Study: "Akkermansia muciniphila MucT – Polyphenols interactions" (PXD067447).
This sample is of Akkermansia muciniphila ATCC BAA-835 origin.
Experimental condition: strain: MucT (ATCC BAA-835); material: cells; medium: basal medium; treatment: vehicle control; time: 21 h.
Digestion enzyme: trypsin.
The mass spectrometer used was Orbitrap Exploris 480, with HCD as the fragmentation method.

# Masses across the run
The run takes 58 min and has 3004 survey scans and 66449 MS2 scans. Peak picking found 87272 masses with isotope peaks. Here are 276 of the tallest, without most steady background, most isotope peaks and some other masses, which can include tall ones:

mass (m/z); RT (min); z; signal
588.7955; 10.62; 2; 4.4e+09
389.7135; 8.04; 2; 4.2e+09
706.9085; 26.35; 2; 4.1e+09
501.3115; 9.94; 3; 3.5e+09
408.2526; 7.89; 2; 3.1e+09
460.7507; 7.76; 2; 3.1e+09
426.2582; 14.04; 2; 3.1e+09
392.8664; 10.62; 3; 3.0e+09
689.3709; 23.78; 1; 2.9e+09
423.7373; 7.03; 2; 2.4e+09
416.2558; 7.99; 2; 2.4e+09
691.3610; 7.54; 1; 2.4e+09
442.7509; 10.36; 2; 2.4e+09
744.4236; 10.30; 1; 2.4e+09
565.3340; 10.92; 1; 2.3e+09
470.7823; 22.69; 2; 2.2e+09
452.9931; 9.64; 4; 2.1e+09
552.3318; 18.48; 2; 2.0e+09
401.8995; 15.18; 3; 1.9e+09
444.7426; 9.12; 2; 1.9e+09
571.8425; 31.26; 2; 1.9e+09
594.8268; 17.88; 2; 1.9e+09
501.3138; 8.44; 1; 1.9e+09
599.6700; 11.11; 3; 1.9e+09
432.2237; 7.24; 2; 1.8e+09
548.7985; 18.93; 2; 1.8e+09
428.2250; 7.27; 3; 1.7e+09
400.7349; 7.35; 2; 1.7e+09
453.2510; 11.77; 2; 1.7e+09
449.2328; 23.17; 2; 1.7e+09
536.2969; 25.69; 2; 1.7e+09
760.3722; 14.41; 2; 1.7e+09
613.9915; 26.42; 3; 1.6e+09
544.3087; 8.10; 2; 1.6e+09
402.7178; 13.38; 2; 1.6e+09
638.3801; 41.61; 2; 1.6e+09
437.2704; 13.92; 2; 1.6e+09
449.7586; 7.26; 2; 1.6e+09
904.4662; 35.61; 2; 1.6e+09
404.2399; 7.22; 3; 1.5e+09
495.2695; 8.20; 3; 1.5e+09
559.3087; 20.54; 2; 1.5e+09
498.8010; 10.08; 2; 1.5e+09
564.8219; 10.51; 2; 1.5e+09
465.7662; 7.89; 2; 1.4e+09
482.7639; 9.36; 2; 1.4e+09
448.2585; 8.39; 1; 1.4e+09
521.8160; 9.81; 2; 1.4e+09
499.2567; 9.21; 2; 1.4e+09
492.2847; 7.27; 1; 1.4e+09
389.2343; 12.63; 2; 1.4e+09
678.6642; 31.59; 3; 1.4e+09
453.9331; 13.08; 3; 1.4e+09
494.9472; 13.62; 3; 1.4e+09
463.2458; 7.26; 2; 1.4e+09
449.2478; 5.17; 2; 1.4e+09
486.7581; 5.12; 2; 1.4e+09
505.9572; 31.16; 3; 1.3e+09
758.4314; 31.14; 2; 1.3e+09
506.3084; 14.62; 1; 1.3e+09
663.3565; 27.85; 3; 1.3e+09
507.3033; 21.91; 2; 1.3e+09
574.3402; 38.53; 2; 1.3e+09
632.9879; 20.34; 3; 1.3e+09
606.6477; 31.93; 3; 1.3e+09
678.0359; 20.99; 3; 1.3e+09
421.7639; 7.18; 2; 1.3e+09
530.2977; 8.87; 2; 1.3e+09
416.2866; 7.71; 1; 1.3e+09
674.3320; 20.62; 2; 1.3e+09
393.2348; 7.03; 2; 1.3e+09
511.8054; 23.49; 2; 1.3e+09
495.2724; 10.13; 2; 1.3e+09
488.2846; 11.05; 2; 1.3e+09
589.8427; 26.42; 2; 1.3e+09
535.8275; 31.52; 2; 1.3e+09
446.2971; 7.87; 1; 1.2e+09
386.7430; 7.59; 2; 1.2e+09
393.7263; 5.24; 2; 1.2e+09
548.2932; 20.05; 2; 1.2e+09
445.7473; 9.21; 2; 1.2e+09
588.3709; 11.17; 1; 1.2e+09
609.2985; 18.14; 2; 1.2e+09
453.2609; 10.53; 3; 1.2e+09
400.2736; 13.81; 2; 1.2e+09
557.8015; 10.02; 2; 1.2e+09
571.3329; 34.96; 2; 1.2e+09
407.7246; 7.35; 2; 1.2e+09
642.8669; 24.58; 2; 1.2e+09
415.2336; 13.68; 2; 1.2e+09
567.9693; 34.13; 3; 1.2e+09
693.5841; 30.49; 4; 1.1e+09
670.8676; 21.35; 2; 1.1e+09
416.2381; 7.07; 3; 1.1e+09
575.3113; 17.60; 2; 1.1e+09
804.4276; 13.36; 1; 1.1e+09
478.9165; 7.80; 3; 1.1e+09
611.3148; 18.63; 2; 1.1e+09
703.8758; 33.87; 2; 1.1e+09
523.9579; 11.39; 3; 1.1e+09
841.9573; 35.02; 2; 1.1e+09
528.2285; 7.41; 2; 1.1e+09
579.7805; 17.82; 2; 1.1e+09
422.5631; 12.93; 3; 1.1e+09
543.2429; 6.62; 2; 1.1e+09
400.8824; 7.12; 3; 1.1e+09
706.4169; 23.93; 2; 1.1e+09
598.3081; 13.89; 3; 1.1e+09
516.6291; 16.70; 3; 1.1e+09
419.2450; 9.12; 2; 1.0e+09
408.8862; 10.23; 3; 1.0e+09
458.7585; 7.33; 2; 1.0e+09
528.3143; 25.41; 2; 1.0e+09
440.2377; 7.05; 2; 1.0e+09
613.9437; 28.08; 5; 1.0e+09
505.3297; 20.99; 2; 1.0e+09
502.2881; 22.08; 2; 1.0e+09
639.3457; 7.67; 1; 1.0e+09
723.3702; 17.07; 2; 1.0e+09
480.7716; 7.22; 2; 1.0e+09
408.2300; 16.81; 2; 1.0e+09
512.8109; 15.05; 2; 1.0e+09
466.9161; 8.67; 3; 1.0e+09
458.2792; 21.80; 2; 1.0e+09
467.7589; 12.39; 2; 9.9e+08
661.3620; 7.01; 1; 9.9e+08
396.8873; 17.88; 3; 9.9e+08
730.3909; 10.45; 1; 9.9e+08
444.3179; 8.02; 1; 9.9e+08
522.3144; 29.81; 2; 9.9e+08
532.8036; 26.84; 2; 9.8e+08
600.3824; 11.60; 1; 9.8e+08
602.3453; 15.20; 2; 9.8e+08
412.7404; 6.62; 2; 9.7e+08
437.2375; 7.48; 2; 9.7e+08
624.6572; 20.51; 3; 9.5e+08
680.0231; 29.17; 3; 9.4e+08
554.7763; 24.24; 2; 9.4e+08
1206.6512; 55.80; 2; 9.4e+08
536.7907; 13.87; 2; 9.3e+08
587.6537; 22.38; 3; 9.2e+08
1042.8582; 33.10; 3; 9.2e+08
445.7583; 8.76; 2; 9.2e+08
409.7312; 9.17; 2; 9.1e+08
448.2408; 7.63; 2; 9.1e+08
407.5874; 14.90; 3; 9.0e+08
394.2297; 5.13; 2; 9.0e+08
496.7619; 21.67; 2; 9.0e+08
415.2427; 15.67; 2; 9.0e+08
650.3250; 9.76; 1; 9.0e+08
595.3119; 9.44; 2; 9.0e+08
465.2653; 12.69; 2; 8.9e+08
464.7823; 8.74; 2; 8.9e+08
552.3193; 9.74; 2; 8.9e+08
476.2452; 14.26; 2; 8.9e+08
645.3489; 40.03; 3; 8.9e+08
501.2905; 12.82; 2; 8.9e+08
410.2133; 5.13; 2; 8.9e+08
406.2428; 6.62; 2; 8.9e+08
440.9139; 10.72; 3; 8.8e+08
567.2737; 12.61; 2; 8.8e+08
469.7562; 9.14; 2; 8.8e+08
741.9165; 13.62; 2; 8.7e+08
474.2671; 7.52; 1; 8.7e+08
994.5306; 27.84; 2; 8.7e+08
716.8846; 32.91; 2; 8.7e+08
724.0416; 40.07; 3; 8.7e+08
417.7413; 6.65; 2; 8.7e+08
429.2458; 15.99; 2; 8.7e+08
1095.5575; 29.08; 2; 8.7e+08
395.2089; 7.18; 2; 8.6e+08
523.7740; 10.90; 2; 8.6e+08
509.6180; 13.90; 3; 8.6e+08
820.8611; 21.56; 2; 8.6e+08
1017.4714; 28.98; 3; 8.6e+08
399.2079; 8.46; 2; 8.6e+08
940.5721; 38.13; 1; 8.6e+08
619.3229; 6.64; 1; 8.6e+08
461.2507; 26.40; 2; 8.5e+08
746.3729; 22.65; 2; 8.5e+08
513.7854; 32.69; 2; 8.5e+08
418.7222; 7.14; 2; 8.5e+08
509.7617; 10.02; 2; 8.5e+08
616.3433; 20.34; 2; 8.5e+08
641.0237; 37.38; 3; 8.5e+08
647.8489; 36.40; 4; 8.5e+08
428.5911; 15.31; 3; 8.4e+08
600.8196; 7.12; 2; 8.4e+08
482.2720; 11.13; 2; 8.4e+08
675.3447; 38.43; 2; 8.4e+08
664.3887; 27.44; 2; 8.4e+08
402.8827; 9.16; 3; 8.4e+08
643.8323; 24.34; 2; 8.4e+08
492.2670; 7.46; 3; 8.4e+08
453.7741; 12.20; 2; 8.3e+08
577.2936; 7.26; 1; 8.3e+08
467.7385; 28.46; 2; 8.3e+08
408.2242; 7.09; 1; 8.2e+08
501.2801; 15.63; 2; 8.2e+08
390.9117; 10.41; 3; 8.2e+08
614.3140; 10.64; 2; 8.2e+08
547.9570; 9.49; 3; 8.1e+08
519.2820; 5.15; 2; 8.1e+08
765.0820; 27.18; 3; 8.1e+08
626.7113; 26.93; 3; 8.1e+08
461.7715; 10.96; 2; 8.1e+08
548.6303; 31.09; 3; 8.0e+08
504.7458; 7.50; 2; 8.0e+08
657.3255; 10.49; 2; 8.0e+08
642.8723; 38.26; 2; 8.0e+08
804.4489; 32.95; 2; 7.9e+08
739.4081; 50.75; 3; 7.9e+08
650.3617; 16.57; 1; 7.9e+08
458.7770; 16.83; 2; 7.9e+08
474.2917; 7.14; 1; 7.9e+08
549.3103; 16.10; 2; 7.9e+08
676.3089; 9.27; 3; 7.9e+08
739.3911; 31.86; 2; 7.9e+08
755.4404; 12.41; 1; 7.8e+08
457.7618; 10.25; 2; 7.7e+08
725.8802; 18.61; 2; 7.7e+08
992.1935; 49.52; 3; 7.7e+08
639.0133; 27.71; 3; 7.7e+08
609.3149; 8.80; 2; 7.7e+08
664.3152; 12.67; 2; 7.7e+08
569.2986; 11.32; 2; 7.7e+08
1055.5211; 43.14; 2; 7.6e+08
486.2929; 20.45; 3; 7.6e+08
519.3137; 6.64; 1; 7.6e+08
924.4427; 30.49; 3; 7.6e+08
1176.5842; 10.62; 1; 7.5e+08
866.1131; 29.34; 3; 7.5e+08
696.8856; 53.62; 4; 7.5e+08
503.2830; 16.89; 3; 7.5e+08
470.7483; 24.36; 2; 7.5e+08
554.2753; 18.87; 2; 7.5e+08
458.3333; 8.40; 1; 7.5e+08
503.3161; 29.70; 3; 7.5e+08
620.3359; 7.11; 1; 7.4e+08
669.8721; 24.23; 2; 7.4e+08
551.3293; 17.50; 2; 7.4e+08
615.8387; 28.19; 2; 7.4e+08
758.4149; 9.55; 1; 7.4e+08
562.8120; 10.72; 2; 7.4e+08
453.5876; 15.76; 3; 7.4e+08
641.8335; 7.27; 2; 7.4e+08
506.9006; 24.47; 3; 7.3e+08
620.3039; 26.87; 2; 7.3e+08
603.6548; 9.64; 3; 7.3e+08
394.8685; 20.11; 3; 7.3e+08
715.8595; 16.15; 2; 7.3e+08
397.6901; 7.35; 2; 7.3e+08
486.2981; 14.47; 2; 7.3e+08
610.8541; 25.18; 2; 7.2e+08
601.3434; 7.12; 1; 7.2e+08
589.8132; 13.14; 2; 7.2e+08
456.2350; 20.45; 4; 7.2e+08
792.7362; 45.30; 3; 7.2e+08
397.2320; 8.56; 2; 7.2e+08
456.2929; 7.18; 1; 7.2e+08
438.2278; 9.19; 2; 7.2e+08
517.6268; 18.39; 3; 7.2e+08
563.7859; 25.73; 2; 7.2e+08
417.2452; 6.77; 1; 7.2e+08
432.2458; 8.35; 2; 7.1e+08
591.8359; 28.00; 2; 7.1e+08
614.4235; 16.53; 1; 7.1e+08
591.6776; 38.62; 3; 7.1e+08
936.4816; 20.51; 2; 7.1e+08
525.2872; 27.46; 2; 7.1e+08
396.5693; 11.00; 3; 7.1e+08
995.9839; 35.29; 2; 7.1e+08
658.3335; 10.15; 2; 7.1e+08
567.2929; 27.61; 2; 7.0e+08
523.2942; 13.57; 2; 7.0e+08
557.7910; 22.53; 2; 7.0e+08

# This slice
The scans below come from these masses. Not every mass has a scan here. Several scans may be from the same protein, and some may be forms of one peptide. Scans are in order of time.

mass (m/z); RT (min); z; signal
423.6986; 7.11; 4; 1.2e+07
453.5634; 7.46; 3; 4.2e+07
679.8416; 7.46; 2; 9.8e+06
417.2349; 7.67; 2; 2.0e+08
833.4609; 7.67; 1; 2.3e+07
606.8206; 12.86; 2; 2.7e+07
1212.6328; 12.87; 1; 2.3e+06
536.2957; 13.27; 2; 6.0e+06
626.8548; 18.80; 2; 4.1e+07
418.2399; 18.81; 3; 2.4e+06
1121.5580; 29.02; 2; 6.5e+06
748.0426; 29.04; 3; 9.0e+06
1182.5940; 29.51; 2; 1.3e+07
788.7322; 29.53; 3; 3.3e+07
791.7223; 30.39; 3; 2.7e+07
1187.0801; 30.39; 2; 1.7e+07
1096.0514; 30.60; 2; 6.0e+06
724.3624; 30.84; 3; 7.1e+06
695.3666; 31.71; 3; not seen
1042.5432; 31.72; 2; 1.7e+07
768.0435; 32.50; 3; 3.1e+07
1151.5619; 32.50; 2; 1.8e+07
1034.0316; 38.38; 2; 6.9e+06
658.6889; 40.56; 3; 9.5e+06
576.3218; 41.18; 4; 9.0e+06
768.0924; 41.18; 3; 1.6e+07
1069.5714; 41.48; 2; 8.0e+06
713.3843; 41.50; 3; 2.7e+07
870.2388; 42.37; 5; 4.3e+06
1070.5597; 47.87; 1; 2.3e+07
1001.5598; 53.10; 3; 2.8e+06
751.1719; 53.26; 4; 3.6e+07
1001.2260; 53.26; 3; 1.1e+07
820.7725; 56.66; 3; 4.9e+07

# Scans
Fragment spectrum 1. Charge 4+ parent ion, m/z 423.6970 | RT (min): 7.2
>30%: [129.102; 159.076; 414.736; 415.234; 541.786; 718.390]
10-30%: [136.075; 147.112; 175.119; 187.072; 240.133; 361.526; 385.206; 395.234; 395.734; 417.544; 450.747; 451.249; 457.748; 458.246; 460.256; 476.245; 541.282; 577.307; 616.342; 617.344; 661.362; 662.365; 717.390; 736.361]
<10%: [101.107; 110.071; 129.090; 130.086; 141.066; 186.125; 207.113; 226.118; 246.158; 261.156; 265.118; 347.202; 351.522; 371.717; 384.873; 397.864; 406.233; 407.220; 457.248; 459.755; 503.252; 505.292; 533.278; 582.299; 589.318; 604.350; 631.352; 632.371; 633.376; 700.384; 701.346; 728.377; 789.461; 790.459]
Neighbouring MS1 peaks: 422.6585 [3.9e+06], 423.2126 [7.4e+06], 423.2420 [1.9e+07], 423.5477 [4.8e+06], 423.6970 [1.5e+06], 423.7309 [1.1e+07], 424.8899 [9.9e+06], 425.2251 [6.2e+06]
Proposed peptides: no confident match

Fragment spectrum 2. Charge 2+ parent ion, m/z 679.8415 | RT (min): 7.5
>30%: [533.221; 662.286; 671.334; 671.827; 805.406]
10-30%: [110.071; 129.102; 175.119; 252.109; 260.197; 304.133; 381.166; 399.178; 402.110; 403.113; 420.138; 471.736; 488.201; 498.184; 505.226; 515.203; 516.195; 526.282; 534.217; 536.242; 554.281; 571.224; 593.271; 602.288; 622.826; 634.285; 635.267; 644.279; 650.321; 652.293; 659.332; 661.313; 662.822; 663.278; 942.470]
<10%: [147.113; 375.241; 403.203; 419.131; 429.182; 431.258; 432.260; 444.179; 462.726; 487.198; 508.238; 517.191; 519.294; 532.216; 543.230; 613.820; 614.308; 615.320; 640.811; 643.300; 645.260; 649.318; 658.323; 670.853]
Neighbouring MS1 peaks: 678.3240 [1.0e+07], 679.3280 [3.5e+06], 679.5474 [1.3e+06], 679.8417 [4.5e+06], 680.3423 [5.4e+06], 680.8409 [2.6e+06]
Proposed peptides: {"TCVLHPASHTHR": "good"}
Peak assignments:
110.071: imm H
175.119: y1
304.133: b3
403.203: y7++
462.726: y8-H2O++
471.736: y8++
526.282: a5
554.281: b5
671.334: prec-NH3++
805.406: y7
942.470: y8

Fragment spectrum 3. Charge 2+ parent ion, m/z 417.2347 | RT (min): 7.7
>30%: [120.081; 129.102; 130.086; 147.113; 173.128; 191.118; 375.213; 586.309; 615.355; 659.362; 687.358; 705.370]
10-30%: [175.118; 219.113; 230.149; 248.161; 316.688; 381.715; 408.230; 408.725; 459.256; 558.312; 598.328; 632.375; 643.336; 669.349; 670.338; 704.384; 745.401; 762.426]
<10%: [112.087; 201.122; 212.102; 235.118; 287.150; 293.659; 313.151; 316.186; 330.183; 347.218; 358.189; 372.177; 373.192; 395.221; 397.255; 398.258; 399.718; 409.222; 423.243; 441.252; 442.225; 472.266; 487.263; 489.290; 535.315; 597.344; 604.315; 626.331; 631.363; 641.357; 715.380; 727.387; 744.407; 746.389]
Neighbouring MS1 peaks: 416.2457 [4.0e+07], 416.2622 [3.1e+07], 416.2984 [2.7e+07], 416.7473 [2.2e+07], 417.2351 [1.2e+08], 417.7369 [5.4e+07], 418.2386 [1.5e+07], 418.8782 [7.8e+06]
Proposed peptides: {"AFRPNTK": "firm"}
Peak assignments:
112.087: imm R-NH3
120.081: imm F
129.102: y1-H2O
130.086: y1-NH3
147.113: y1
191.118: a2
212.102: int PN
219.113: b2
230.149: y2-H2O
248.161: y2
293.659: b5++
313.151: int PNT
347.218: a3
358.189: b3-NH3
375.213: b3
381.715: y6++
408.230: prec-H2O++
408.725: prec-NH3++
442.225: y4-NH3
459.256: y4
472.266: b4
558.312: a5
586.309: b5
597.344: y5-H2O
598.328: y5-NH3
615.355: y5
659.362: a6
669.349: b6-H2O
687.358: b6
744.407: y6-H2O
745.401: y6-NH3
762.426: y6

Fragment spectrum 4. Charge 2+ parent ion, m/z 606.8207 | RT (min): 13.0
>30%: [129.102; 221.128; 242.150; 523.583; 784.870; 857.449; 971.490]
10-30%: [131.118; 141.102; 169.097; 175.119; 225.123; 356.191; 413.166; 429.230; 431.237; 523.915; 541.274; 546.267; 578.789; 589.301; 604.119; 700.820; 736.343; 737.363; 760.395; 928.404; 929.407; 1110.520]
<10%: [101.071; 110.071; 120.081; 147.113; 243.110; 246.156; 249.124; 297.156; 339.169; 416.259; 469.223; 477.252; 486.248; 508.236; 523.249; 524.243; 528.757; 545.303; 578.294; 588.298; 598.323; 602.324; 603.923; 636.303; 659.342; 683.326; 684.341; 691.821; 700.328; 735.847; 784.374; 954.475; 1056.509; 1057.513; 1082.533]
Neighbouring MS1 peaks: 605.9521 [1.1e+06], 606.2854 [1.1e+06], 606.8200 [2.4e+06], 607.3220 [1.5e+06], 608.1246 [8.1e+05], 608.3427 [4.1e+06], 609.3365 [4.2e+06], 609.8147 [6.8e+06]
Proposed peptides: {"LQNPTNEAVAR": "firm"}
Peak assignments:
101.071: imm Q
175.119: y1
225.123: b2-NH3
242.150: b2
246.156: y2
339.169: b3-NH3
356.191: b3
416.259: y4
429.230: y8++
486.248: y9++
541.274: y10-H2O++
545.303: y5
659.342: y6
760.395: y7
857.449: y8
971.490: y9
1082.533: y10-NH3

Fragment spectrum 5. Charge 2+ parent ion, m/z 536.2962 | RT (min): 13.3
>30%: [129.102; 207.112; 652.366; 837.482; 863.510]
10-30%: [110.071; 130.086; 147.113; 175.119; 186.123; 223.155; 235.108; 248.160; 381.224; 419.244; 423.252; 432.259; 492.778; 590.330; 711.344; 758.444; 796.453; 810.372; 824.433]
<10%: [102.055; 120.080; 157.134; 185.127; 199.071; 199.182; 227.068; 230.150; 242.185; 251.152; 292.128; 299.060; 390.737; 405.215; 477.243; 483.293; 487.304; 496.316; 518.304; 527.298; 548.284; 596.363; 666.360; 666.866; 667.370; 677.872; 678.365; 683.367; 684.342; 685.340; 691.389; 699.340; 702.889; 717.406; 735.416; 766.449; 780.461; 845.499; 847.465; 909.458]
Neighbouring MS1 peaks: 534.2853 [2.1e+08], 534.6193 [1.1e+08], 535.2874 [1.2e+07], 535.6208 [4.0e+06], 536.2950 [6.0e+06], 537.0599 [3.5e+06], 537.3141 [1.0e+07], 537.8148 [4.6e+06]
Proposed peptides: {"SFGKGAYITK": "firm"}
Peak assignments:
120.080: imm F
129.102: y1-H2O
130.086: y1-NH3
147.113: y1
186.123: int GK
207.112: a2
230.150: y2-H2O
235.108: b2
248.160: y2
292.128: b3
390.737: y7++
405.215: int GAYI
419.244: y8++
477.243: b5
492.778: y9++
548.284: b6
652.366: y6
711.344: b7
780.461: y7
824.433: b8
837.482: y8

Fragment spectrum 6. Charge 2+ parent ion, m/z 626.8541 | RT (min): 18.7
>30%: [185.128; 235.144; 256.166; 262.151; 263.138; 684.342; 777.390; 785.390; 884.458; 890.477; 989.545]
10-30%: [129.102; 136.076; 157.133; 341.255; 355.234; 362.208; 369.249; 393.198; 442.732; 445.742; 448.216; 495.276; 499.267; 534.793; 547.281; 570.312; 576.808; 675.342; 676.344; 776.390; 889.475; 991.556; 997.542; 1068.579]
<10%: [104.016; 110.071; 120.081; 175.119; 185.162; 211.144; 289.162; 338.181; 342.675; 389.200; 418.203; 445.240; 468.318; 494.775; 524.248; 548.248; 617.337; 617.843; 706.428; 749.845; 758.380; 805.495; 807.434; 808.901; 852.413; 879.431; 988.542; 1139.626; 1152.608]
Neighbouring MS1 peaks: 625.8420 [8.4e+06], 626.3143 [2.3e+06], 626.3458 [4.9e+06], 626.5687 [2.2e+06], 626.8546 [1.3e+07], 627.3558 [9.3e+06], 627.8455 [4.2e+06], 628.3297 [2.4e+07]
Proposed peptides: {"LAAIVTHVADSR": "firm"}
Peak assignments:
110.071: imm H
157.133: a2
175.119: y1
185.128: b2
256.166: b3
262.151: y2
338.181: int VTH
341.255: a4
342.675: y6++
355.234: int AAIV
369.249: b4
393.198: y7++
442.732: y8++
448.216: y4
468.318: b5
534.793: y10++
547.281: y5
570.312: y11++
617.843: prec-H2O++
684.342: y6
706.428: b7
785.390: y7
805.495: b8
884.458: y8
991.556: b10
997.542: y9
1068.579: y10
1139.626: y11

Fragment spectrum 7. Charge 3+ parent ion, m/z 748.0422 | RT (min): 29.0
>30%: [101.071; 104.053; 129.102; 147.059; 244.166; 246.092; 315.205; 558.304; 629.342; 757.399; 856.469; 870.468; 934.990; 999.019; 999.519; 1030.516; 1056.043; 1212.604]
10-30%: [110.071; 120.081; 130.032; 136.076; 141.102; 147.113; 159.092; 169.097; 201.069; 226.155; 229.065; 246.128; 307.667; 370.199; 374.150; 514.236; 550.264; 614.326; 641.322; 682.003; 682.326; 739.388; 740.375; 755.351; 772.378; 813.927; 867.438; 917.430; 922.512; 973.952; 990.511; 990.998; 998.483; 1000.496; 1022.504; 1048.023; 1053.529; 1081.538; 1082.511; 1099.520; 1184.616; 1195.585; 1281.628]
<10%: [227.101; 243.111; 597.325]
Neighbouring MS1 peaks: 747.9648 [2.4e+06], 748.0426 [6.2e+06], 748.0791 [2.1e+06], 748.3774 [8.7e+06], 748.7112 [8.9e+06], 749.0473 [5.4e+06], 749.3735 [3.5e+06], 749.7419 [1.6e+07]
Proposed peptides: {"MNQELRPETLC[Propionamide]VQAGWAPK": "good"}
Peak assignments:
101.071: imm Q
104.053: imm M
129.102: y1-H2O
141.102: int AP-CO
147.113: y1
159.092: imm W
169.097: int AP
226.155: y2-H2O
227.101: int PE
229.065: b2-NH3
243.111: int NQ
244.166: y2
246.092: b2
315.205: y3
374.150: b3
550.264: b9++
558.304: y5
629.342: y6
740.375: y7-NH3
755.351: b6-NH3
757.399: y7
772.378: b6
813.927: y14++
856.469: y8
870.468: y15++
934.990: y16++
990.511: y17-NH3++
998.483: b8
999.019: y17++
999.519: y17++ M+1
1030.516: y9
1056.043: y18++
1099.520: b9
1184.616: a10
1195.585: b10-NH3
1212.604: b10

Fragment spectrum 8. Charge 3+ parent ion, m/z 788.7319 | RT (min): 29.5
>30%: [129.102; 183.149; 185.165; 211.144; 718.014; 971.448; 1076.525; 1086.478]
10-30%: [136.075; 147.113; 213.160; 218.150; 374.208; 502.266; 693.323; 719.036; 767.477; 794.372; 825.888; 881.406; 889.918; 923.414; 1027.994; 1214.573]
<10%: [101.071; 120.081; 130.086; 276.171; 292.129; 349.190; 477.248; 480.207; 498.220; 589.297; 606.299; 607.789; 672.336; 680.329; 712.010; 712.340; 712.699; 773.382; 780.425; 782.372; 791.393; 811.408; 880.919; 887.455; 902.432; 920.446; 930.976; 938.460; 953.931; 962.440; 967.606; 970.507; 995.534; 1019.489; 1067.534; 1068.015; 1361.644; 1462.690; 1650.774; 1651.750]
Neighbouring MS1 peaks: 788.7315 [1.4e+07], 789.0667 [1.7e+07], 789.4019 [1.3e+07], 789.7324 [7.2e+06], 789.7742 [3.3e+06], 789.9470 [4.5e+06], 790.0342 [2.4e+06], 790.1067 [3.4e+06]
Proposed peptides: {"VLPIYQSTTFKYETSEQMAK": "firm"}
Peak assignments:
101.071: imm Q
120.081: imm F
129.102: y1-H2O
130.086: y1-NH3
136.075: imm Y
147.113: y1
183.149: int LP-CO
185.165: a2
211.144: int LP
213.160: b2
218.150: y2
276.171: int FK
292.129: int YQ
349.190: y3
374.208: int PIY
477.248: y4
480.207: int YQST
502.266: int PIYQ
589.297: int PIYQS
607.789: y10++
693.323: y6
718.014: y18+++
782.372: y13++
794.372: y7
825.888: y14++
880.919: y15-H2O++
881.406: y15-NH3++
889.918: y15++
923.414: y8
962.440: y16-H2O++
971.448: y16++
1027.994: y17++
1076.525: y18++
1086.478: y9
1214.573: y10
1361.644: y11
1462.690: y12
1650.774: y14

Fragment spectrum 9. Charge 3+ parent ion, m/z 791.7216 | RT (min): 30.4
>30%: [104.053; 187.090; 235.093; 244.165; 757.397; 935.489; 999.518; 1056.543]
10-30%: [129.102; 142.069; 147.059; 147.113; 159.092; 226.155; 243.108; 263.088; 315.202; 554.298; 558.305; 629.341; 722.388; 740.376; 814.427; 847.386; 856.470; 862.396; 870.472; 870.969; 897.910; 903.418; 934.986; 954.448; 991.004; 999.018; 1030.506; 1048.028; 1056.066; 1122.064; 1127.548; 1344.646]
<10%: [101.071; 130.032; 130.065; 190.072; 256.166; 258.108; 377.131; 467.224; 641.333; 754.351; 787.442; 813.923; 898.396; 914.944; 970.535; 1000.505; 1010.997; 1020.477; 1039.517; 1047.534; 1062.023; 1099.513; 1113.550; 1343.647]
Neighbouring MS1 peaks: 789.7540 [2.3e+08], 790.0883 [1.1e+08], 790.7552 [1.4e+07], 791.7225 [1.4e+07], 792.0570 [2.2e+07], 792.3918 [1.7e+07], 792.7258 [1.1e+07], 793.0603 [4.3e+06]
Compared with scan 7, the neutral mass is about 131.04 Da heavier. Recurring here: that scan's y6, y7, y8, y9, y14++, y15++, y16++ and y17++. Moved by the same mass: that scan's b2 to 377.131 (b3 here), b6 to 903.418 (b7 here), b10 to 1343.647 (b11 here).
Proposed peptides: {"MMNQELRPETLC[Propionamide]VQAGWAPK": "good"}
Peak assignments:
101.071: imm Q
104.053: imm M
129.102: y1-H2O
147.113: y1
159.092: imm W
226.155: y2-H2O
235.093: a2
243.108: int NQ
244.165: y2
258.108: int QE
263.088: b2
315.202: y3
377.131: b3
558.305: y5
629.341: y6
740.376: y7-NH3
757.397: y7
813.923: y14++
814.427: y14++ M+1
856.470: y8
870.472: y15++
870.969: y15++ M+1
903.418: b7
934.986: y16++
935.489: y16++ M+1
999.018: y17++
1030.506: y9
1047.534: y18-NH3++
1048.028: y18-NH3++ M+1
1343.647: b11
1344.646: b11 M+1

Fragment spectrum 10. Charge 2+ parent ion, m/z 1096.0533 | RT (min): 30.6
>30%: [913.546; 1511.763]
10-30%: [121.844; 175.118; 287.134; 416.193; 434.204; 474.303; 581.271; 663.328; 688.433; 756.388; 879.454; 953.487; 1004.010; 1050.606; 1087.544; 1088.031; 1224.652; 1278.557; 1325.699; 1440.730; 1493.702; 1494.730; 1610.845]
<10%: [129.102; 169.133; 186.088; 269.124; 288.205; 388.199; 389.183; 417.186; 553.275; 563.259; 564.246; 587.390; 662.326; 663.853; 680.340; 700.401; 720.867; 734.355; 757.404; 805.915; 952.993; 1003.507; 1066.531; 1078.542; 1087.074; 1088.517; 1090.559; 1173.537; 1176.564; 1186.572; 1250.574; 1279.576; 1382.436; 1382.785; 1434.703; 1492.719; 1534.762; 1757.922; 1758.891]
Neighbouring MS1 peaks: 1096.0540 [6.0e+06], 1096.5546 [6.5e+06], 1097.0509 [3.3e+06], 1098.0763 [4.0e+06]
Proposed peptides: {"KMGIEVTFVDQDAPAEEIAK": "tentative"}
Peak assignments:
129.102: y1-H2O
757.404: y7
1087.544: prec-NH3++
1186.572: y11
1434.703: b13

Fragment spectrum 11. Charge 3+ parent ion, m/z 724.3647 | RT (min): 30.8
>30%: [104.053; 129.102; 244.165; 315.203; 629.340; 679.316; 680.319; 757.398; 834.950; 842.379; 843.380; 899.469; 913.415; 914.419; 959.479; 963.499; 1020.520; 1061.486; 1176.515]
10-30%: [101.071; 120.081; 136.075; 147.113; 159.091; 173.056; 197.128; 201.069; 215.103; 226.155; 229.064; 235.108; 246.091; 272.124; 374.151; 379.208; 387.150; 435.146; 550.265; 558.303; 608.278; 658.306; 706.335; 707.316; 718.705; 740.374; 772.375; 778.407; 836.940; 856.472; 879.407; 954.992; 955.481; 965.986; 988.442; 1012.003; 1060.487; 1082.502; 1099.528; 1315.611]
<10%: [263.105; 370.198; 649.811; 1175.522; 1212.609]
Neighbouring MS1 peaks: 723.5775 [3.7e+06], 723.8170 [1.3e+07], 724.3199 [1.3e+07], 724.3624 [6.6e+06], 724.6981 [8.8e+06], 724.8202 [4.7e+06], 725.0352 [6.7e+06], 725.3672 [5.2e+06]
Against scan 7, this peptide measures about 71.03 Da lighter. Shared peaks include scan 7's b10, y1, y2, y3, y5, y6, y7 and y8. Moved by the same mass, divided by the ion's charge: scan 7's y9 to 959.479, y14++ to 778.407, y15++ to 834.950, y16++ to 899.469, y17++ to 963.499.
Proposed peptides: {"MNQELRPETLCVQAGWAPK": "firm"}
Peak assignments:
101.071: imm Q
104.053: imm M
129.102: y1-H2O
147.113: y1
159.091: imm W
226.155: y2-H2O
229.064: b2-NH3
244.165: y2
246.091: b2
315.203: y3
374.151: b3
379.208: y7++
550.265: b9++
558.303: y5
629.340: y6
658.306: b11++
740.374: y7-NH3
757.398: y7
772.375: b6
778.407: y14++
834.950: y15++
856.472: y8
899.469: y16++
954.992: y17-NH3++
959.479: y9
963.499: y17++
1012.003: y18-NH3++
1020.520: y18++
1082.502: b9-NH3
1099.528: b9
1212.609: b10
1315.611: b11
Probable second peptide in the scan: GDVDFAYANDFGR, charge 2, m/z 723.82; its peaks: b2 173.056, b3 272.124, b4 387.150, y5 608.278, y6 679.316, y7 842.379, y8 913.415, y9 1060.487

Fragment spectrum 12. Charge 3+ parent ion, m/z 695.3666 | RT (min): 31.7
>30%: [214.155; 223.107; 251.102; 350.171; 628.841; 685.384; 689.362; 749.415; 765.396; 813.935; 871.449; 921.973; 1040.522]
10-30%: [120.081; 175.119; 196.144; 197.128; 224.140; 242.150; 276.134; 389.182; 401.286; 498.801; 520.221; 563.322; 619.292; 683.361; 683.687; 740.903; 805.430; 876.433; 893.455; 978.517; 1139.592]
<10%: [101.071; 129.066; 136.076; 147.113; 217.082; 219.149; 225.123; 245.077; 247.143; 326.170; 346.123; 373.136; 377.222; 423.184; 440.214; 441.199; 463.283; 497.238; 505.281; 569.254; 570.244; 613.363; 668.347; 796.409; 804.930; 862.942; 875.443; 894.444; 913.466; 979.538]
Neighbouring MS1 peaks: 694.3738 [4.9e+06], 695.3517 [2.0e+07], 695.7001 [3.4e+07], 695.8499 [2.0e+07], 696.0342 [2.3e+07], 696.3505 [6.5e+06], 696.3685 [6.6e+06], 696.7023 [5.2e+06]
Proposed peptides: {"QLTDEQLMEAGVRPDLIR": "firm"}
Peak assignments:
101.071: a1
129.066: int AG
175.119: y1
214.155: a2
217.082: int TD
224.140: b2-H2O
225.123: b2-NH3
242.150: b2
245.077: int DE
326.170: b3-NH3
346.123: int TDE
373.136: int DEQ
401.286: y3
440.214: b4-H2O
441.199: b4-NH3
463.283: y8++
498.801: y9++
563.322: y10++
569.254: b5-H2O
570.244: b5-NH3
613.363: y5
628.841: y11++
685.384: y12++
689.362: prec-H2O+++
740.903: y13-NH3++
749.415: y13++
804.930: y14-H2O++
805.430: y14-H2O++ M+1
813.935: y14++
862.942: y15-NH3++
871.449: y15++
913.466: y16-NH3++
921.973: y16++
978.517: y17++
Probable second peptide in the scan: SYVFQPYQMVK, charge 2, m/z 695.34; its peaks: y1 147.113, b2 251.102, b3 350.171, y3 377.222, b4 497.238, y4 505.281, y5 668.347, y6 765.396, y7 893.455, y8 1040.522, y9 1139.592

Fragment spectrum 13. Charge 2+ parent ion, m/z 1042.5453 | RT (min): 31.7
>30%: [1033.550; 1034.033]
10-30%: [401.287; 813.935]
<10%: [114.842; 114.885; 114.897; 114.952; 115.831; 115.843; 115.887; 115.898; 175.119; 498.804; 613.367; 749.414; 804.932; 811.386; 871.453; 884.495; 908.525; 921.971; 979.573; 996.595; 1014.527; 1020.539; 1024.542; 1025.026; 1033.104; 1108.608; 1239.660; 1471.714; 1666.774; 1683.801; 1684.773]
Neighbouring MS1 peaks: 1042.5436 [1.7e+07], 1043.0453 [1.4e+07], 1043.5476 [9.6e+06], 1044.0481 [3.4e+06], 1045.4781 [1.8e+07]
Same neutral mass as scan 12, at another charge and at about the same time. The peaks in common include that scan's y1, y3, y5, y9++, y13++, y14++, y15++ and y16++.
Proposed peptides: {"QLTDEQLMEAGVRPDLIR": "good"}
Peak assignments:
175.119: y1
401.287: y3
498.804: y9++
613.367: y5
749.414: y13++
804.932: y14-H2O++
811.386: b7-NH3
813.935: y14++
871.453: y15++
908.525: y8-NH3
921.971: y16++
979.573: y9-NH3
996.595: y9
1034.033: prec-NH3++
1108.608: y10-NH3
1239.660: y11-NH3
1471.714: b13
1666.774: b15-NH3
1683.801: b15

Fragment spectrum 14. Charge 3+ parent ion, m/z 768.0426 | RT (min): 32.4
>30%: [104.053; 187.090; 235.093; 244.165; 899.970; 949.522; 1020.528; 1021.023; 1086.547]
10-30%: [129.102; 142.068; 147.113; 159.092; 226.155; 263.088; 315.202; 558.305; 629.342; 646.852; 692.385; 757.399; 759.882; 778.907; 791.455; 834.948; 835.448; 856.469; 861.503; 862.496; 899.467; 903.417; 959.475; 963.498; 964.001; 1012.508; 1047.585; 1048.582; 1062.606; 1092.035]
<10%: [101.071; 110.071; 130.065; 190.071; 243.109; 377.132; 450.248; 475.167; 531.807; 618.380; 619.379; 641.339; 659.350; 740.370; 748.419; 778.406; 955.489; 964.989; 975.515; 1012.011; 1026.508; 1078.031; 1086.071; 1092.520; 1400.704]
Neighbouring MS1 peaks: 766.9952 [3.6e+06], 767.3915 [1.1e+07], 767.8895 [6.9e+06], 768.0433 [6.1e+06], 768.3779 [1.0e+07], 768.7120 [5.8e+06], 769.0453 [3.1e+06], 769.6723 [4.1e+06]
Relative to scan 9, this peptide measures about 71.04 Da lighter. Recurring here: that scan's b7, y1, y2, y3, y5, y6, y7 and y8. Shifted by that mass, divided by the ion's charge: that scan's y9 to 959.475, y14++ to 778.406, y15++ to 834.948, y16++ to 899.467, y17++ to 963.498.
Proposed peptides: {"MMNQELRPETLCVQAGWAPK": "firm"}
Peak assignments:
101.071: imm Q
104.053: imm M
129.102: y1-H2O
147.113: y1
159.092: imm W
226.155: y2-H2O
235.093: a2
243.109: int NQ
244.165: y2
263.088: b2
315.202: y3
377.132: b3
558.305: y5
629.342: y6
740.370: y7-NH3
757.399: y7
778.406: y14++
778.907: y14++ M+1
834.948: y15++
856.469: y8
899.467: y16++
899.970: y16++ M+1
903.417: b7
959.475: y9
963.498: y17++
1012.011: y18-NH3++
1012.508: y18-NH3++ M+1
1020.528: y18++

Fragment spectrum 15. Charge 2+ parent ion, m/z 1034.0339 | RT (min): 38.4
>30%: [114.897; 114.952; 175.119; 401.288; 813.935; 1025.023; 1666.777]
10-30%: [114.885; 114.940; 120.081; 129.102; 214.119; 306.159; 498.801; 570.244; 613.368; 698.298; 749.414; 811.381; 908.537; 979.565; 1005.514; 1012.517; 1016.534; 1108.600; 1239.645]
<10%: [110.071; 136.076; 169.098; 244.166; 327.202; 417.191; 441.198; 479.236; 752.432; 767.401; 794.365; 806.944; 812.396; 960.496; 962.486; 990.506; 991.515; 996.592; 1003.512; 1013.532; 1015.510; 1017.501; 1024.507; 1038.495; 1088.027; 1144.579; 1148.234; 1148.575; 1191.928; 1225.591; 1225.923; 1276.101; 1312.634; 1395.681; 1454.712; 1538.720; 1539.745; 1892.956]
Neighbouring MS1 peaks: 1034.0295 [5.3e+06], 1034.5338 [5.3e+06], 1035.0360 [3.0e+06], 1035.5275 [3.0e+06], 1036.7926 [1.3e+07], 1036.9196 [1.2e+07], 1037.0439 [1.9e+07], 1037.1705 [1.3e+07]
Against scan 13, the neutral mass is about 17.02 Da lighter. The peaks in common include scan 13's y1, y3, y5, y9, y9++, y13++ and y14++. Shifted by that mass: scan 13's b13 to 1454.712, b15 to 1666.777.
Proposed peptides: {"[Gln->pyro-Glu]-QLTDEQLMEAGVRPDLIR": "good"}
Peak assignments:
175.119: y1
401.288: y3
441.198: b4
498.801: y9++
570.244: b5
613.368: y5
698.298: b6
749.414: y13++
752.432: y6-NH3
794.365: b7-NH3
811.381: b7
813.935: y14++
908.537: y8-NH3
979.565: y9-NH3
996.592: y9
1025.023: prec-H2O++
1108.600: y10-NH3
1239.645: y11-NH3
1454.712: b13
1666.777: b15
1892.956: b17

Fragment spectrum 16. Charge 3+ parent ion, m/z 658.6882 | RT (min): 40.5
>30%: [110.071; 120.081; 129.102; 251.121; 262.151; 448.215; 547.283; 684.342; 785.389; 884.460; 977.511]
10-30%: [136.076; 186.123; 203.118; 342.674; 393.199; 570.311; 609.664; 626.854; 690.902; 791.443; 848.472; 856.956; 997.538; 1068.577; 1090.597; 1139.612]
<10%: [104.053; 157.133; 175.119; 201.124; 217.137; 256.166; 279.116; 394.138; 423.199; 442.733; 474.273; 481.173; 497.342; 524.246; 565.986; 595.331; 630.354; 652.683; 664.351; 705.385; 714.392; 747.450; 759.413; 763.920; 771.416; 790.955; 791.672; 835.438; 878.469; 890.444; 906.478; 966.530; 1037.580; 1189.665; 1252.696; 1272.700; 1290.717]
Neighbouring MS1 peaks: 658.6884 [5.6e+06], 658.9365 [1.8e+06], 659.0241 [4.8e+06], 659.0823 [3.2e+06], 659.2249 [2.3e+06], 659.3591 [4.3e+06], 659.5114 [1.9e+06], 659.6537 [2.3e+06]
Against scan 6, the neutral mass is about 721.35 Da heavier. The peaks in common include that scan's y7, y7++, y8, y8++, y9, y10, y11 and y11++. Shifted by that mass: scan 6's b2 to 906.478 (b8 here), b3 to 977.511 (b9 here), b4 to 1090.597 (b10 here), b5 to 1189.665 (b11 here).
Proposed peptides: {"FMDSLKLAAIVTHVADSR": "firm"}
Peak assignments:
104.053: imm M
110.071: imm H
120.081: imm F
175.119: y1
201.124: int SL
251.121: a2
256.166: int LAA
262.151: y2
279.116: b2
342.674: y6++
393.199: y7++
394.138: b3
423.199: int HVAD
442.733: y8++
448.215: y4
481.173: b4
547.283: y5
565.986: y16+++
570.311: y11++
595.331: b11++
609.664: y17+++
626.854: y12++
652.683: prec-H2O+++
684.342: y6
690.902: y13++
705.385: b13-H2O++
714.392: b13++
747.450: y14++
763.920: b14++
785.389: y7
790.955: y15++
835.438: b7
848.472: y16++
856.956: b16++
884.460: y8
906.478: b8
977.511: b9
997.538: y9
1068.577: y10
1090.597: b10
1139.612: y11
1189.665: b11
1252.696: y12
1272.700: b12-H2O
1290.717: b12

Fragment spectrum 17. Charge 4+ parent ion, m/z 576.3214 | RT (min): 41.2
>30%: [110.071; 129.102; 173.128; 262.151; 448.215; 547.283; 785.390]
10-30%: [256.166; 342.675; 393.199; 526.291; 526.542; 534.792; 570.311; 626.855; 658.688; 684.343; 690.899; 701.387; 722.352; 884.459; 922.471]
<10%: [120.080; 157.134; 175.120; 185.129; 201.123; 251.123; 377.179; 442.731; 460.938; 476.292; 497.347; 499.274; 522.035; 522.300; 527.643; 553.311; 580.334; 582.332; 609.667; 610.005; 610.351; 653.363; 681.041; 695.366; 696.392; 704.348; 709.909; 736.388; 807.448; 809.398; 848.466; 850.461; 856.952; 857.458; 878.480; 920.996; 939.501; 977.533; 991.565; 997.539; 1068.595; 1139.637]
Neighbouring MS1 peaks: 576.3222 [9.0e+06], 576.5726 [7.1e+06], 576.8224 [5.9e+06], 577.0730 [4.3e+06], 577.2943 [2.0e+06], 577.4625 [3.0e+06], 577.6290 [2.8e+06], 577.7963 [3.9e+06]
Relative to scan 16, this peptide measures about 328.21 Da heavier. Recurring here: scan 16's y8, y8++, y9, y11++, y12++, y13++, y16++ and y17+++. Moved by the same mass: scan 16's b3 to 722.352 (b6 here).
Proposed peptides: {"SIKFMDSLKLAAIVTHVADSR": "good", "AIKFM[Oxidation]DSLKLAAIVTHVADSR": "speculative"}
More than one sequence is compatible with the scan.
Peak assignments (top candidate):
110.071: imm H
120.080: imm F
157.134: int LA-CO
173.128: a2
175.120: y1
185.129: int LA
201.123: b2
256.166: int LAA
262.151: y2
342.675: y6++
377.179: y3
393.199: y7++
442.731: y8++
448.215: y4
460.938: y13+++
476.292: b4
499.274: y9++
526.291: y19++++
526.542: y19++++ M+1
527.643: y15+++
534.792: y10++
547.283: y5
570.311: y11++
582.332: b10++
609.667: y17+++
610.005: y17+++ M+1
626.855: y12++
653.363: b12++
658.688: y18+++
681.041: b19+++
684.343: y6
690.899: y13++
701.387: y19+++
704.348: b6-H2O
709.909: b13++
722.352: b6
785.390: y7
848.466: y16++
884.459: y8
922.471: b8
997.539: y9

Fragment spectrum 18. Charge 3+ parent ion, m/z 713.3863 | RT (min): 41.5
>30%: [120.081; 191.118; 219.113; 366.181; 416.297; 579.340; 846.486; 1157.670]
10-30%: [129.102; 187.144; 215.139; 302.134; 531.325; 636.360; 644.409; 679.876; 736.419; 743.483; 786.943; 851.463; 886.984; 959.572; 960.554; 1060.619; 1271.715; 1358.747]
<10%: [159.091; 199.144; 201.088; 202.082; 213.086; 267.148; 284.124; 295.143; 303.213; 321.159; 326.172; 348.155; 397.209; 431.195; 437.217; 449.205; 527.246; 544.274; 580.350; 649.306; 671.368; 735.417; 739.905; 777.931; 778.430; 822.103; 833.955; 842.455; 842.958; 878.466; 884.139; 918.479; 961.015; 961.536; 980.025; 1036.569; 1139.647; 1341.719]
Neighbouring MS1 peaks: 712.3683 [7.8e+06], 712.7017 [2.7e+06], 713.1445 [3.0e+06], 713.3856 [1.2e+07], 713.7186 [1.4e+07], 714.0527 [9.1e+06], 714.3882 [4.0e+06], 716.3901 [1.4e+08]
Proposed peptides: {"AFFAETISNPTLCVLDIRK": "firm"}
Peak assignments:
120.081: imm F
129.102: y1-H2O
187.144: int TI-CO
191.118: a2
201.088: int AE
202.082: int SN
215.139: int TI
219.113: b2
267.148: int FF-CO
284.124: int AET-H2O
295.143: int FF
302.134: int AET
303.213: y2
348.155: int FAE
366.181: b3
416.297: y3
431.195: int CVLD
437.217: b4
449.205: int FAET
531.325: y4
579.340: y10++
636.360: y11++
644.409: y5
671.368: y12-NH3++
679.876: y12++
736.419: y13++
743.483: y6
777.931: y14-H2O++
778.430: y14-NH3++
786.943: y14++
842.455: y15-H2O++
842.958: y15-NH3++
846.486: y7
851.463: y15++
878.466: y16-NH3++
886.984: y16++
959.572: y8
1060.619: y9
1157.670: y10
1271.715: y11
1341.719: y12-NH3
1358.747: y12

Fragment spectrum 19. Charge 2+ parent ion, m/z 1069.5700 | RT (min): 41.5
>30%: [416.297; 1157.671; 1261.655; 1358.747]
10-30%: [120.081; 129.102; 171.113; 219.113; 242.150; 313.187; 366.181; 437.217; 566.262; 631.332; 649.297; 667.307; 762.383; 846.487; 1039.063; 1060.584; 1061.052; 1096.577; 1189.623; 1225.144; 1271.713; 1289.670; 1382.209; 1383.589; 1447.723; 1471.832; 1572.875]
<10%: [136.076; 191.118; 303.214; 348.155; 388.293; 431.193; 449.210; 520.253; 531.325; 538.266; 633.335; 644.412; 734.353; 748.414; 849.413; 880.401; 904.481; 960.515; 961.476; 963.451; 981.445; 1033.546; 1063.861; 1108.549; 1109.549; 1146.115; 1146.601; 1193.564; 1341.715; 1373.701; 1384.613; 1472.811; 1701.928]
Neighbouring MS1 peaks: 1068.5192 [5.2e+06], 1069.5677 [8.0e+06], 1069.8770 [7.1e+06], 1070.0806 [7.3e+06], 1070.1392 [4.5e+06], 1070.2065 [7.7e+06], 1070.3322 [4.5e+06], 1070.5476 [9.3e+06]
The same neutral mass as scan 18, in a different charge state and at about the same time. Shared peaks include that scan's y2, y3, y4, y5, y7, y10, y11 and y12.
Proposed peptides: {"AFFAETISNPTLCVLDIRK": "firm"}
Peak assignments:
120.081: imm F
129.102: y1-H2O
191.118: a2
219.113: b2
303.214: y2
348.155: int FAE
366.181: b3
416.297: y3
431.193: int CVLD
437.217: b4
531.325: y4
538.266: a5
566.262: b5
644.412: y5
649.297: b6-H2O
667.307: b6
762.383: b7-H2O
846.487: y7
849.413: b8-H2O
960.515: y17++
963.451: b9-H2O
1061.052: prec-NH3++
1157.671: y10
1271.713: y11
1341.715: y12-NH3
1358.747: y12
1471.832: y13
1572.875: y14
1701.928: y15

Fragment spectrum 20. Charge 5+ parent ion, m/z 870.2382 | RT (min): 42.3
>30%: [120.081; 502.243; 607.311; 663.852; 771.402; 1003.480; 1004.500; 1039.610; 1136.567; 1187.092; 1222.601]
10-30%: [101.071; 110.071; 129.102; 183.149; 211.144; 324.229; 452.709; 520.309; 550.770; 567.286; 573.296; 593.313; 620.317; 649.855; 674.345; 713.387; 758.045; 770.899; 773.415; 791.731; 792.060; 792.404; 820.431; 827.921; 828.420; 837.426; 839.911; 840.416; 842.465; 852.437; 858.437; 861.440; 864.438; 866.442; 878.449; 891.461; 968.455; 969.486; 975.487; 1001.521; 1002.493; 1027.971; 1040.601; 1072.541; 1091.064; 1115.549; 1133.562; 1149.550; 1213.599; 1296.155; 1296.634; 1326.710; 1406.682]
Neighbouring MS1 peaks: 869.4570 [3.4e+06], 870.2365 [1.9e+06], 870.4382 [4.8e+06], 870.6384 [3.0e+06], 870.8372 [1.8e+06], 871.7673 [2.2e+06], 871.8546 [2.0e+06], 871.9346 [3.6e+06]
Proposed peptides: {"MADIAHAHGVPLIVDNTFATPINCRPFEWGADIVTHSTTK selected as M+1": "good"}
Peak assignments:
110.071: imm H
120.081: imm F
129.102: y1-H2O
183.149: int PL-CO
211.144: int PL
324.229: int PLI
452.709: b9++
502.243: b5
550.770: b11++
573.296: y5
607.311: b12++
663.852: b13++
674.345: y6
713.387: b14++
758.045: y20+++
770.899: b15++
771.402: b15++ M+1
773.415: y7
791.731: y21+++
792.060: y21+++ M+1
827.921: b16++
828.420: b16++ M+1
864.438: y23+++
866.442: prec-H2O^5
878.449: b17++
975.487: a10
1001.521: y9
1003.480: b10
1136.567: y20++
1187.092: y21++
1213.599: b12
1222.601: y22++
1296.155: y23++
1326.710: b13

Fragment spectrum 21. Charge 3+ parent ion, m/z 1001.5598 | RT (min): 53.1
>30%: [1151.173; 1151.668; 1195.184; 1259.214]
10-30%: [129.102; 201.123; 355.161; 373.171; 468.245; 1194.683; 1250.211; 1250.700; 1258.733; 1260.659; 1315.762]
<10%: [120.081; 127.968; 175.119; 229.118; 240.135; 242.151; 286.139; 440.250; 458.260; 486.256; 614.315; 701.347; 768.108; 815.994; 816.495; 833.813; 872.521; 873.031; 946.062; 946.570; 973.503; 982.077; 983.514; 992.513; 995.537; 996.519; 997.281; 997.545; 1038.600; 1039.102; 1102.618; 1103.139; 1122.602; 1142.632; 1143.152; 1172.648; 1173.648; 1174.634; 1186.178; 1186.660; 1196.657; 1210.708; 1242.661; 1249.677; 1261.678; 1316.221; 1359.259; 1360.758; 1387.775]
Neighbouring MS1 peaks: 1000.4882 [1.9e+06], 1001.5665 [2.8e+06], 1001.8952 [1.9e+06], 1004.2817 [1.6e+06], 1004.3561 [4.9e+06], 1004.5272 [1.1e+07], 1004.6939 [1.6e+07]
Proposed peptides: {"DLGSIQSPQNAFLLN[Deamidated]LGLETLHLRVPR": "fair"}
Peak assignments:
120.081: imm F
175.119: y1
201.123: a2
229.118: b2
242.151: int IQ
286.139: b3
355.161: b4-H2O
373.171: b4
458.260: a5
468.245: b5-H2O
486.256: b5
614.315: b6
701.347: b7
816.495: y14++
873.031: y15++
946.570: y16++
982.077: y17++
995.537: prec-H2O+++
1039.102: y18++
1103.139: y19++
1142.632: y20-H2O++
1143.152: y20-NH3++
1151.668: y20++
1186.178: y21-H2O++
1186.660: y21-NH3++
1195.184: y21++
1250.211: y22-H2O++
1250.700: y22-NH3++
1259.214: y22++
1315.762: y23++
1359.259: y24++
1387.775: y25++

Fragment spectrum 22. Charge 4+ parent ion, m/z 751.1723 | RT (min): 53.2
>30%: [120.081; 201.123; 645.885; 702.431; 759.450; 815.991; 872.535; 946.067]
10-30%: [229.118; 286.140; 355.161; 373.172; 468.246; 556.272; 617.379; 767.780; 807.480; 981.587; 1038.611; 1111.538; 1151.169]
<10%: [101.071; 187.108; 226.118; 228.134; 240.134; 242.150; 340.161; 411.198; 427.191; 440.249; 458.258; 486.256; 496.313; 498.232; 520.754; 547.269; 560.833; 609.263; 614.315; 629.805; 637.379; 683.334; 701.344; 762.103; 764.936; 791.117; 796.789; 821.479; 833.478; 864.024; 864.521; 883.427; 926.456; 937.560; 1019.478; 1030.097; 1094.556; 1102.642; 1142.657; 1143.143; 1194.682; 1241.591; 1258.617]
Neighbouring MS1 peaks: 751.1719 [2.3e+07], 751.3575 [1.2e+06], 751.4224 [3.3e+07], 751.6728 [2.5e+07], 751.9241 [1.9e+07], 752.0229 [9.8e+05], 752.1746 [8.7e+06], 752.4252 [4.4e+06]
Proposed peptides: {"DLGSIQSPQNAFLLNLGLETLHLRVPR": "firm"}
Peak assignments:
101.071: imm Q
120.081: imm F
201.123: a2
226.118: int PQ
228.134: int LN
229.118: b2
242.150: int IQ
286.140: b3
340.161: int PQN
355.161: b4-H2O
373.172: b4
411.198: int PQNA
427.191: int SPQN
458.258: a5
468.246: b5-H2O
486.256: b5
496.313: y8++
560.833: y9++
614.315: b6
617.379: y10++
637.379: y11-NH3++
645.885: y11++
683.334: b7-H2O
701.344: b7
702.431: y12++
759.450: y13++
767.780: y20+++
796.789: y21+++
807.480: y14-NH3++
815.991: y14++
864.024: y15-NH3++
864.521: y15-NH3++ M+1
872.535: y15++
926.456: b9
937.560: y16-NH3++
946.067: y16++
981.587: y17++
1030.097: y18-NH3++
1038.611: y18++
1102.642: y19++
1111.538: b11
1142.657: y20-NH3++
1151.169: y20++
1194.682: y21++
1241.591: b12-NH3
1258.617: b12

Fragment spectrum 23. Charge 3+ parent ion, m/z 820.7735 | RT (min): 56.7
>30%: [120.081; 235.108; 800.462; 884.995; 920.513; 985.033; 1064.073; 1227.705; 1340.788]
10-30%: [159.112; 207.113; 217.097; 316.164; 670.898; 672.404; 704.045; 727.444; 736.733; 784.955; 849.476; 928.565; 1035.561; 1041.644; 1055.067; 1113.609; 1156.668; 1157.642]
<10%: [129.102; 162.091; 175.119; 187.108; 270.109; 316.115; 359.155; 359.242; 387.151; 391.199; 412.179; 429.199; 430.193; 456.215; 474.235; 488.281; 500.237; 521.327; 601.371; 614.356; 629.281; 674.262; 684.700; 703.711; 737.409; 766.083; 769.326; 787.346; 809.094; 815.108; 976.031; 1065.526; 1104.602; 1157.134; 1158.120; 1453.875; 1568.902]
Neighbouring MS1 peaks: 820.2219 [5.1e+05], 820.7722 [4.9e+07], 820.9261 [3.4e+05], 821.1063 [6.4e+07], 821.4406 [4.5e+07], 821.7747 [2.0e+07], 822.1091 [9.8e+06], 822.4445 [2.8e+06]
Proposed peptides: {"FSVGTEAAEDIIADLKQALEAIR": "firm"}
Peak assignments:
120.081: imm F
159.112: int SV-CO
175.119: y1
187.108: int SV
207.113: a2
217.097: b2-H2O
235.108: b2
316.115: int AED
316.164: b3-H2O
359.155: int GTEA
359.242: y3
387.151: int AAED
391.199: b4
429.199: int AEDI
474.235: b5-H2O
488.281: y4
521.327: y9++
601.371: y5
614.356: y11++
670.898: y12++
672.404: y6
727.444: y13++
784.955: y14++
800.462: y7
849.476: y15++
884.995: y16++
920.513: y17++
928.565: y8
976.031: y18-H2O++
985.033: y18++
1035.561: y19++
1041.644: y9
1055.067: y20-H2O++
1064.073: y20++
1104.602: y21-H2O++
1113.609: y21++
1156.668: y10
1157.134: y22++
1227.705: y11
1340.788: y12
1453.875: y13
1568.902: y14

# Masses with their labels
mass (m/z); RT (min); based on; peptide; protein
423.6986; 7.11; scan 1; unknown; -
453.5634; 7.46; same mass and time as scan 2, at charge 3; TCVLHPASHTHR; O-acetylhomoserine/O-acetylserine sulfhydrylase (B2UQ89)
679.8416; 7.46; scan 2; TCVLHPASHTHR; O-acetylhomoserine/O-acetylserine sulfhydrylase (B2UQ89)
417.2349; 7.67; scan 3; AFRPNTK; O-acetylhomoserine/O-acetylserine sulfhydrylase (B2UQ89)
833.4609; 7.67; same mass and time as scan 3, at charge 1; AFRPNTK; O-acetylhomoserine/O-acetylserine sulfhydrylase (B2UQ89)
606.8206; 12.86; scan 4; LQNPTNEAVAR; O-acetylhomoserine/O-acetylserine sulfhydrylase (B2UQ89)
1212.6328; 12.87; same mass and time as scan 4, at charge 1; LQNPTNEAVAR; O-acetylhomoserine/O-acetylserine sulfhydrylase (B2UQ89)
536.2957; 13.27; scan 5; SFGKGAYITK; O-acetylhomoserine/O-acetylserine sulfhydrylase (B2UQ89)
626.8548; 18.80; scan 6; LAAIVTHVADSR; O-acetylhomoserine/O-acetylserine sulfhydrylase (B2UQ89)
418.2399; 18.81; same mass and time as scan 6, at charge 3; LAAIVTHVADSR; O-acetylhomoserine/O-acetylserine sulfhydrylase (B2UQ89)
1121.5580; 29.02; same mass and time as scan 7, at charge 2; MNQELRPETLC[Propionamide]VQAGWAPK; O-acetylhomoserine/O-acetylserine sulfhydrylase (B2UQ89)
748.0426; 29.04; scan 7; MNQELRPETLC[Propionamide]VQAGWAPK; O-acetylhomoserine/O-acetylserine sulfhydrylase (B2UQ89)
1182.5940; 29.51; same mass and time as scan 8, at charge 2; VLPIYQSTTFKYETSEQMAK; O-acetylhomoserine/O-acetylserine sulfhydrylase (B2UQ89)
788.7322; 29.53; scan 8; VLPIYQSTTFKYETSEQMAK; O-acetylhomoserine/O-acetylserine sulfhydrylase (B2UQ89)
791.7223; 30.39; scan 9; MMNQELRPETLC[Propionamide]VQAGWAPK; O-acetylhomoserine/O-acetylserine sulfhydrylase (B2UQ89)
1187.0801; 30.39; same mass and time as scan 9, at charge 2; MMNQELRPETLC[Propionamide]VQAGWAPK; O-acetylhomoserine/O-acetylserine sulfhydrylase (B2UQ89)
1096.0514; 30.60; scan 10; KMGIEVTFVDQDAPAEEIAK (uncertain); O-acetylhomoserine/O-acetylserine sulfhydrylase (B2UQ89), if the peptide is right
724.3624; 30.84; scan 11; MNQELRPETLCVQAGWAPK; O-acetylhomoserine/O-acetylserine sulfhydrylase (B2UQ89)
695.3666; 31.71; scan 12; QLTDEQLMEAGVRPDLIR; O-acetylhomoserine/O-acetylserine sulfhydrylase (B2UQ89)
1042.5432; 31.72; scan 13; QLTDEQLMEAGVRPDLIR; O-acetylhomoserine/O-acetylserine sulfhydrylase (B2UQ89)
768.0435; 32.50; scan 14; MMNQELRPETLCVQAGWAPK; O-acetylhomoserine/O-acetylserine sulfhydrylase (B2UQ89)
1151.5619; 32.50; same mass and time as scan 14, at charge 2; MMNQELRPETLCVQAGWAPK; O-acetylhomoserine/O-acetylserine sulfhydrylase (B2UQ89)
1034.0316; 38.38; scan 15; [Gln->pyro-Glu]-QLTDEQLMEAGVRPDLIR; O-acetylhomoserine/O-acetylserine sulfhydrylase (B2UQ89)
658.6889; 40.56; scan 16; FMDSLKLAAIVTHVADSR; O-acetylhomoserine/O-acetylserine sulfhydrylase (B2UQ89)
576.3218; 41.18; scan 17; SIKFMDSLKLAAIVTHVADSR; O-acetylhomoserine/O-acetylserine sulfhydrylase (B2UQ89)
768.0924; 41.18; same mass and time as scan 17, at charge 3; SIKFMDSLKLAAIVTHVADSR; O-acetylhomoserine/O-acetylserine sulfhydrylase (B2UQ89)
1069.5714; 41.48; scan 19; AFFAETISNPTLCVLDIRK; O-acetylhomoserine/O-acetylserine sulfhydrylase (B2UQ89)
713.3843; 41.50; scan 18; AFFAETISNPTLCVLDIRK; O-acetylhomoserine/O-acetylserine sulfhydrylase (B2UQ89)
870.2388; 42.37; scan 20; MADIAHAHGVPLIVDNTFATPINCRPFEWGADIVTHSTTK selected as M+1; O-acetylhomoserine/O-acetylserine sulfhydrylase (B2UQ89)
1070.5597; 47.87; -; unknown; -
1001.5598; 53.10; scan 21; DLGSIQSPQNAFLLN[Deamidated]LGLETLHLRVPR (uncertain); O-acetylhomoserine/O-acetylserine sulfhydrylase (B2UQ89), if the peptide is right
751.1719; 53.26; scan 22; DLGSIQSPQNAFLLNLGLETLHLRVPR; O-acetylhomoserine/O-acetylserine sulfhydrylase (B2UQ89)
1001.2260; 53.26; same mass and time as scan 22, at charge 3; DLGSIQSPQNAFLLNLGLETLHLRVPR; O-acetylhomoserine/O-acetylserine sulfhydrylase (B2UQ89)
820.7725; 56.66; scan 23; FSVGTEAAEDIIADLKQALEAIR; O-acetylhomoserine/O-acetylserine sulfhydrylase (B2UQ89)

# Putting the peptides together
- Scans 2, 3, 4, 5, 6, 7, 8, 9, 11, 12, 13, 14, 15, 16, 17, 18, 19, 20, 22 and 23: 15 peptides of O-acetylhomoserine/O-acetylserine sulfhydrylase (Amuc_0790, B2UQ89). These scans cover residues 4-23, 29-48, 62-72, 147-212, 258-267, 275-301 and 360-433 of its 433 residues. Scans 10 and 21 may belong here too.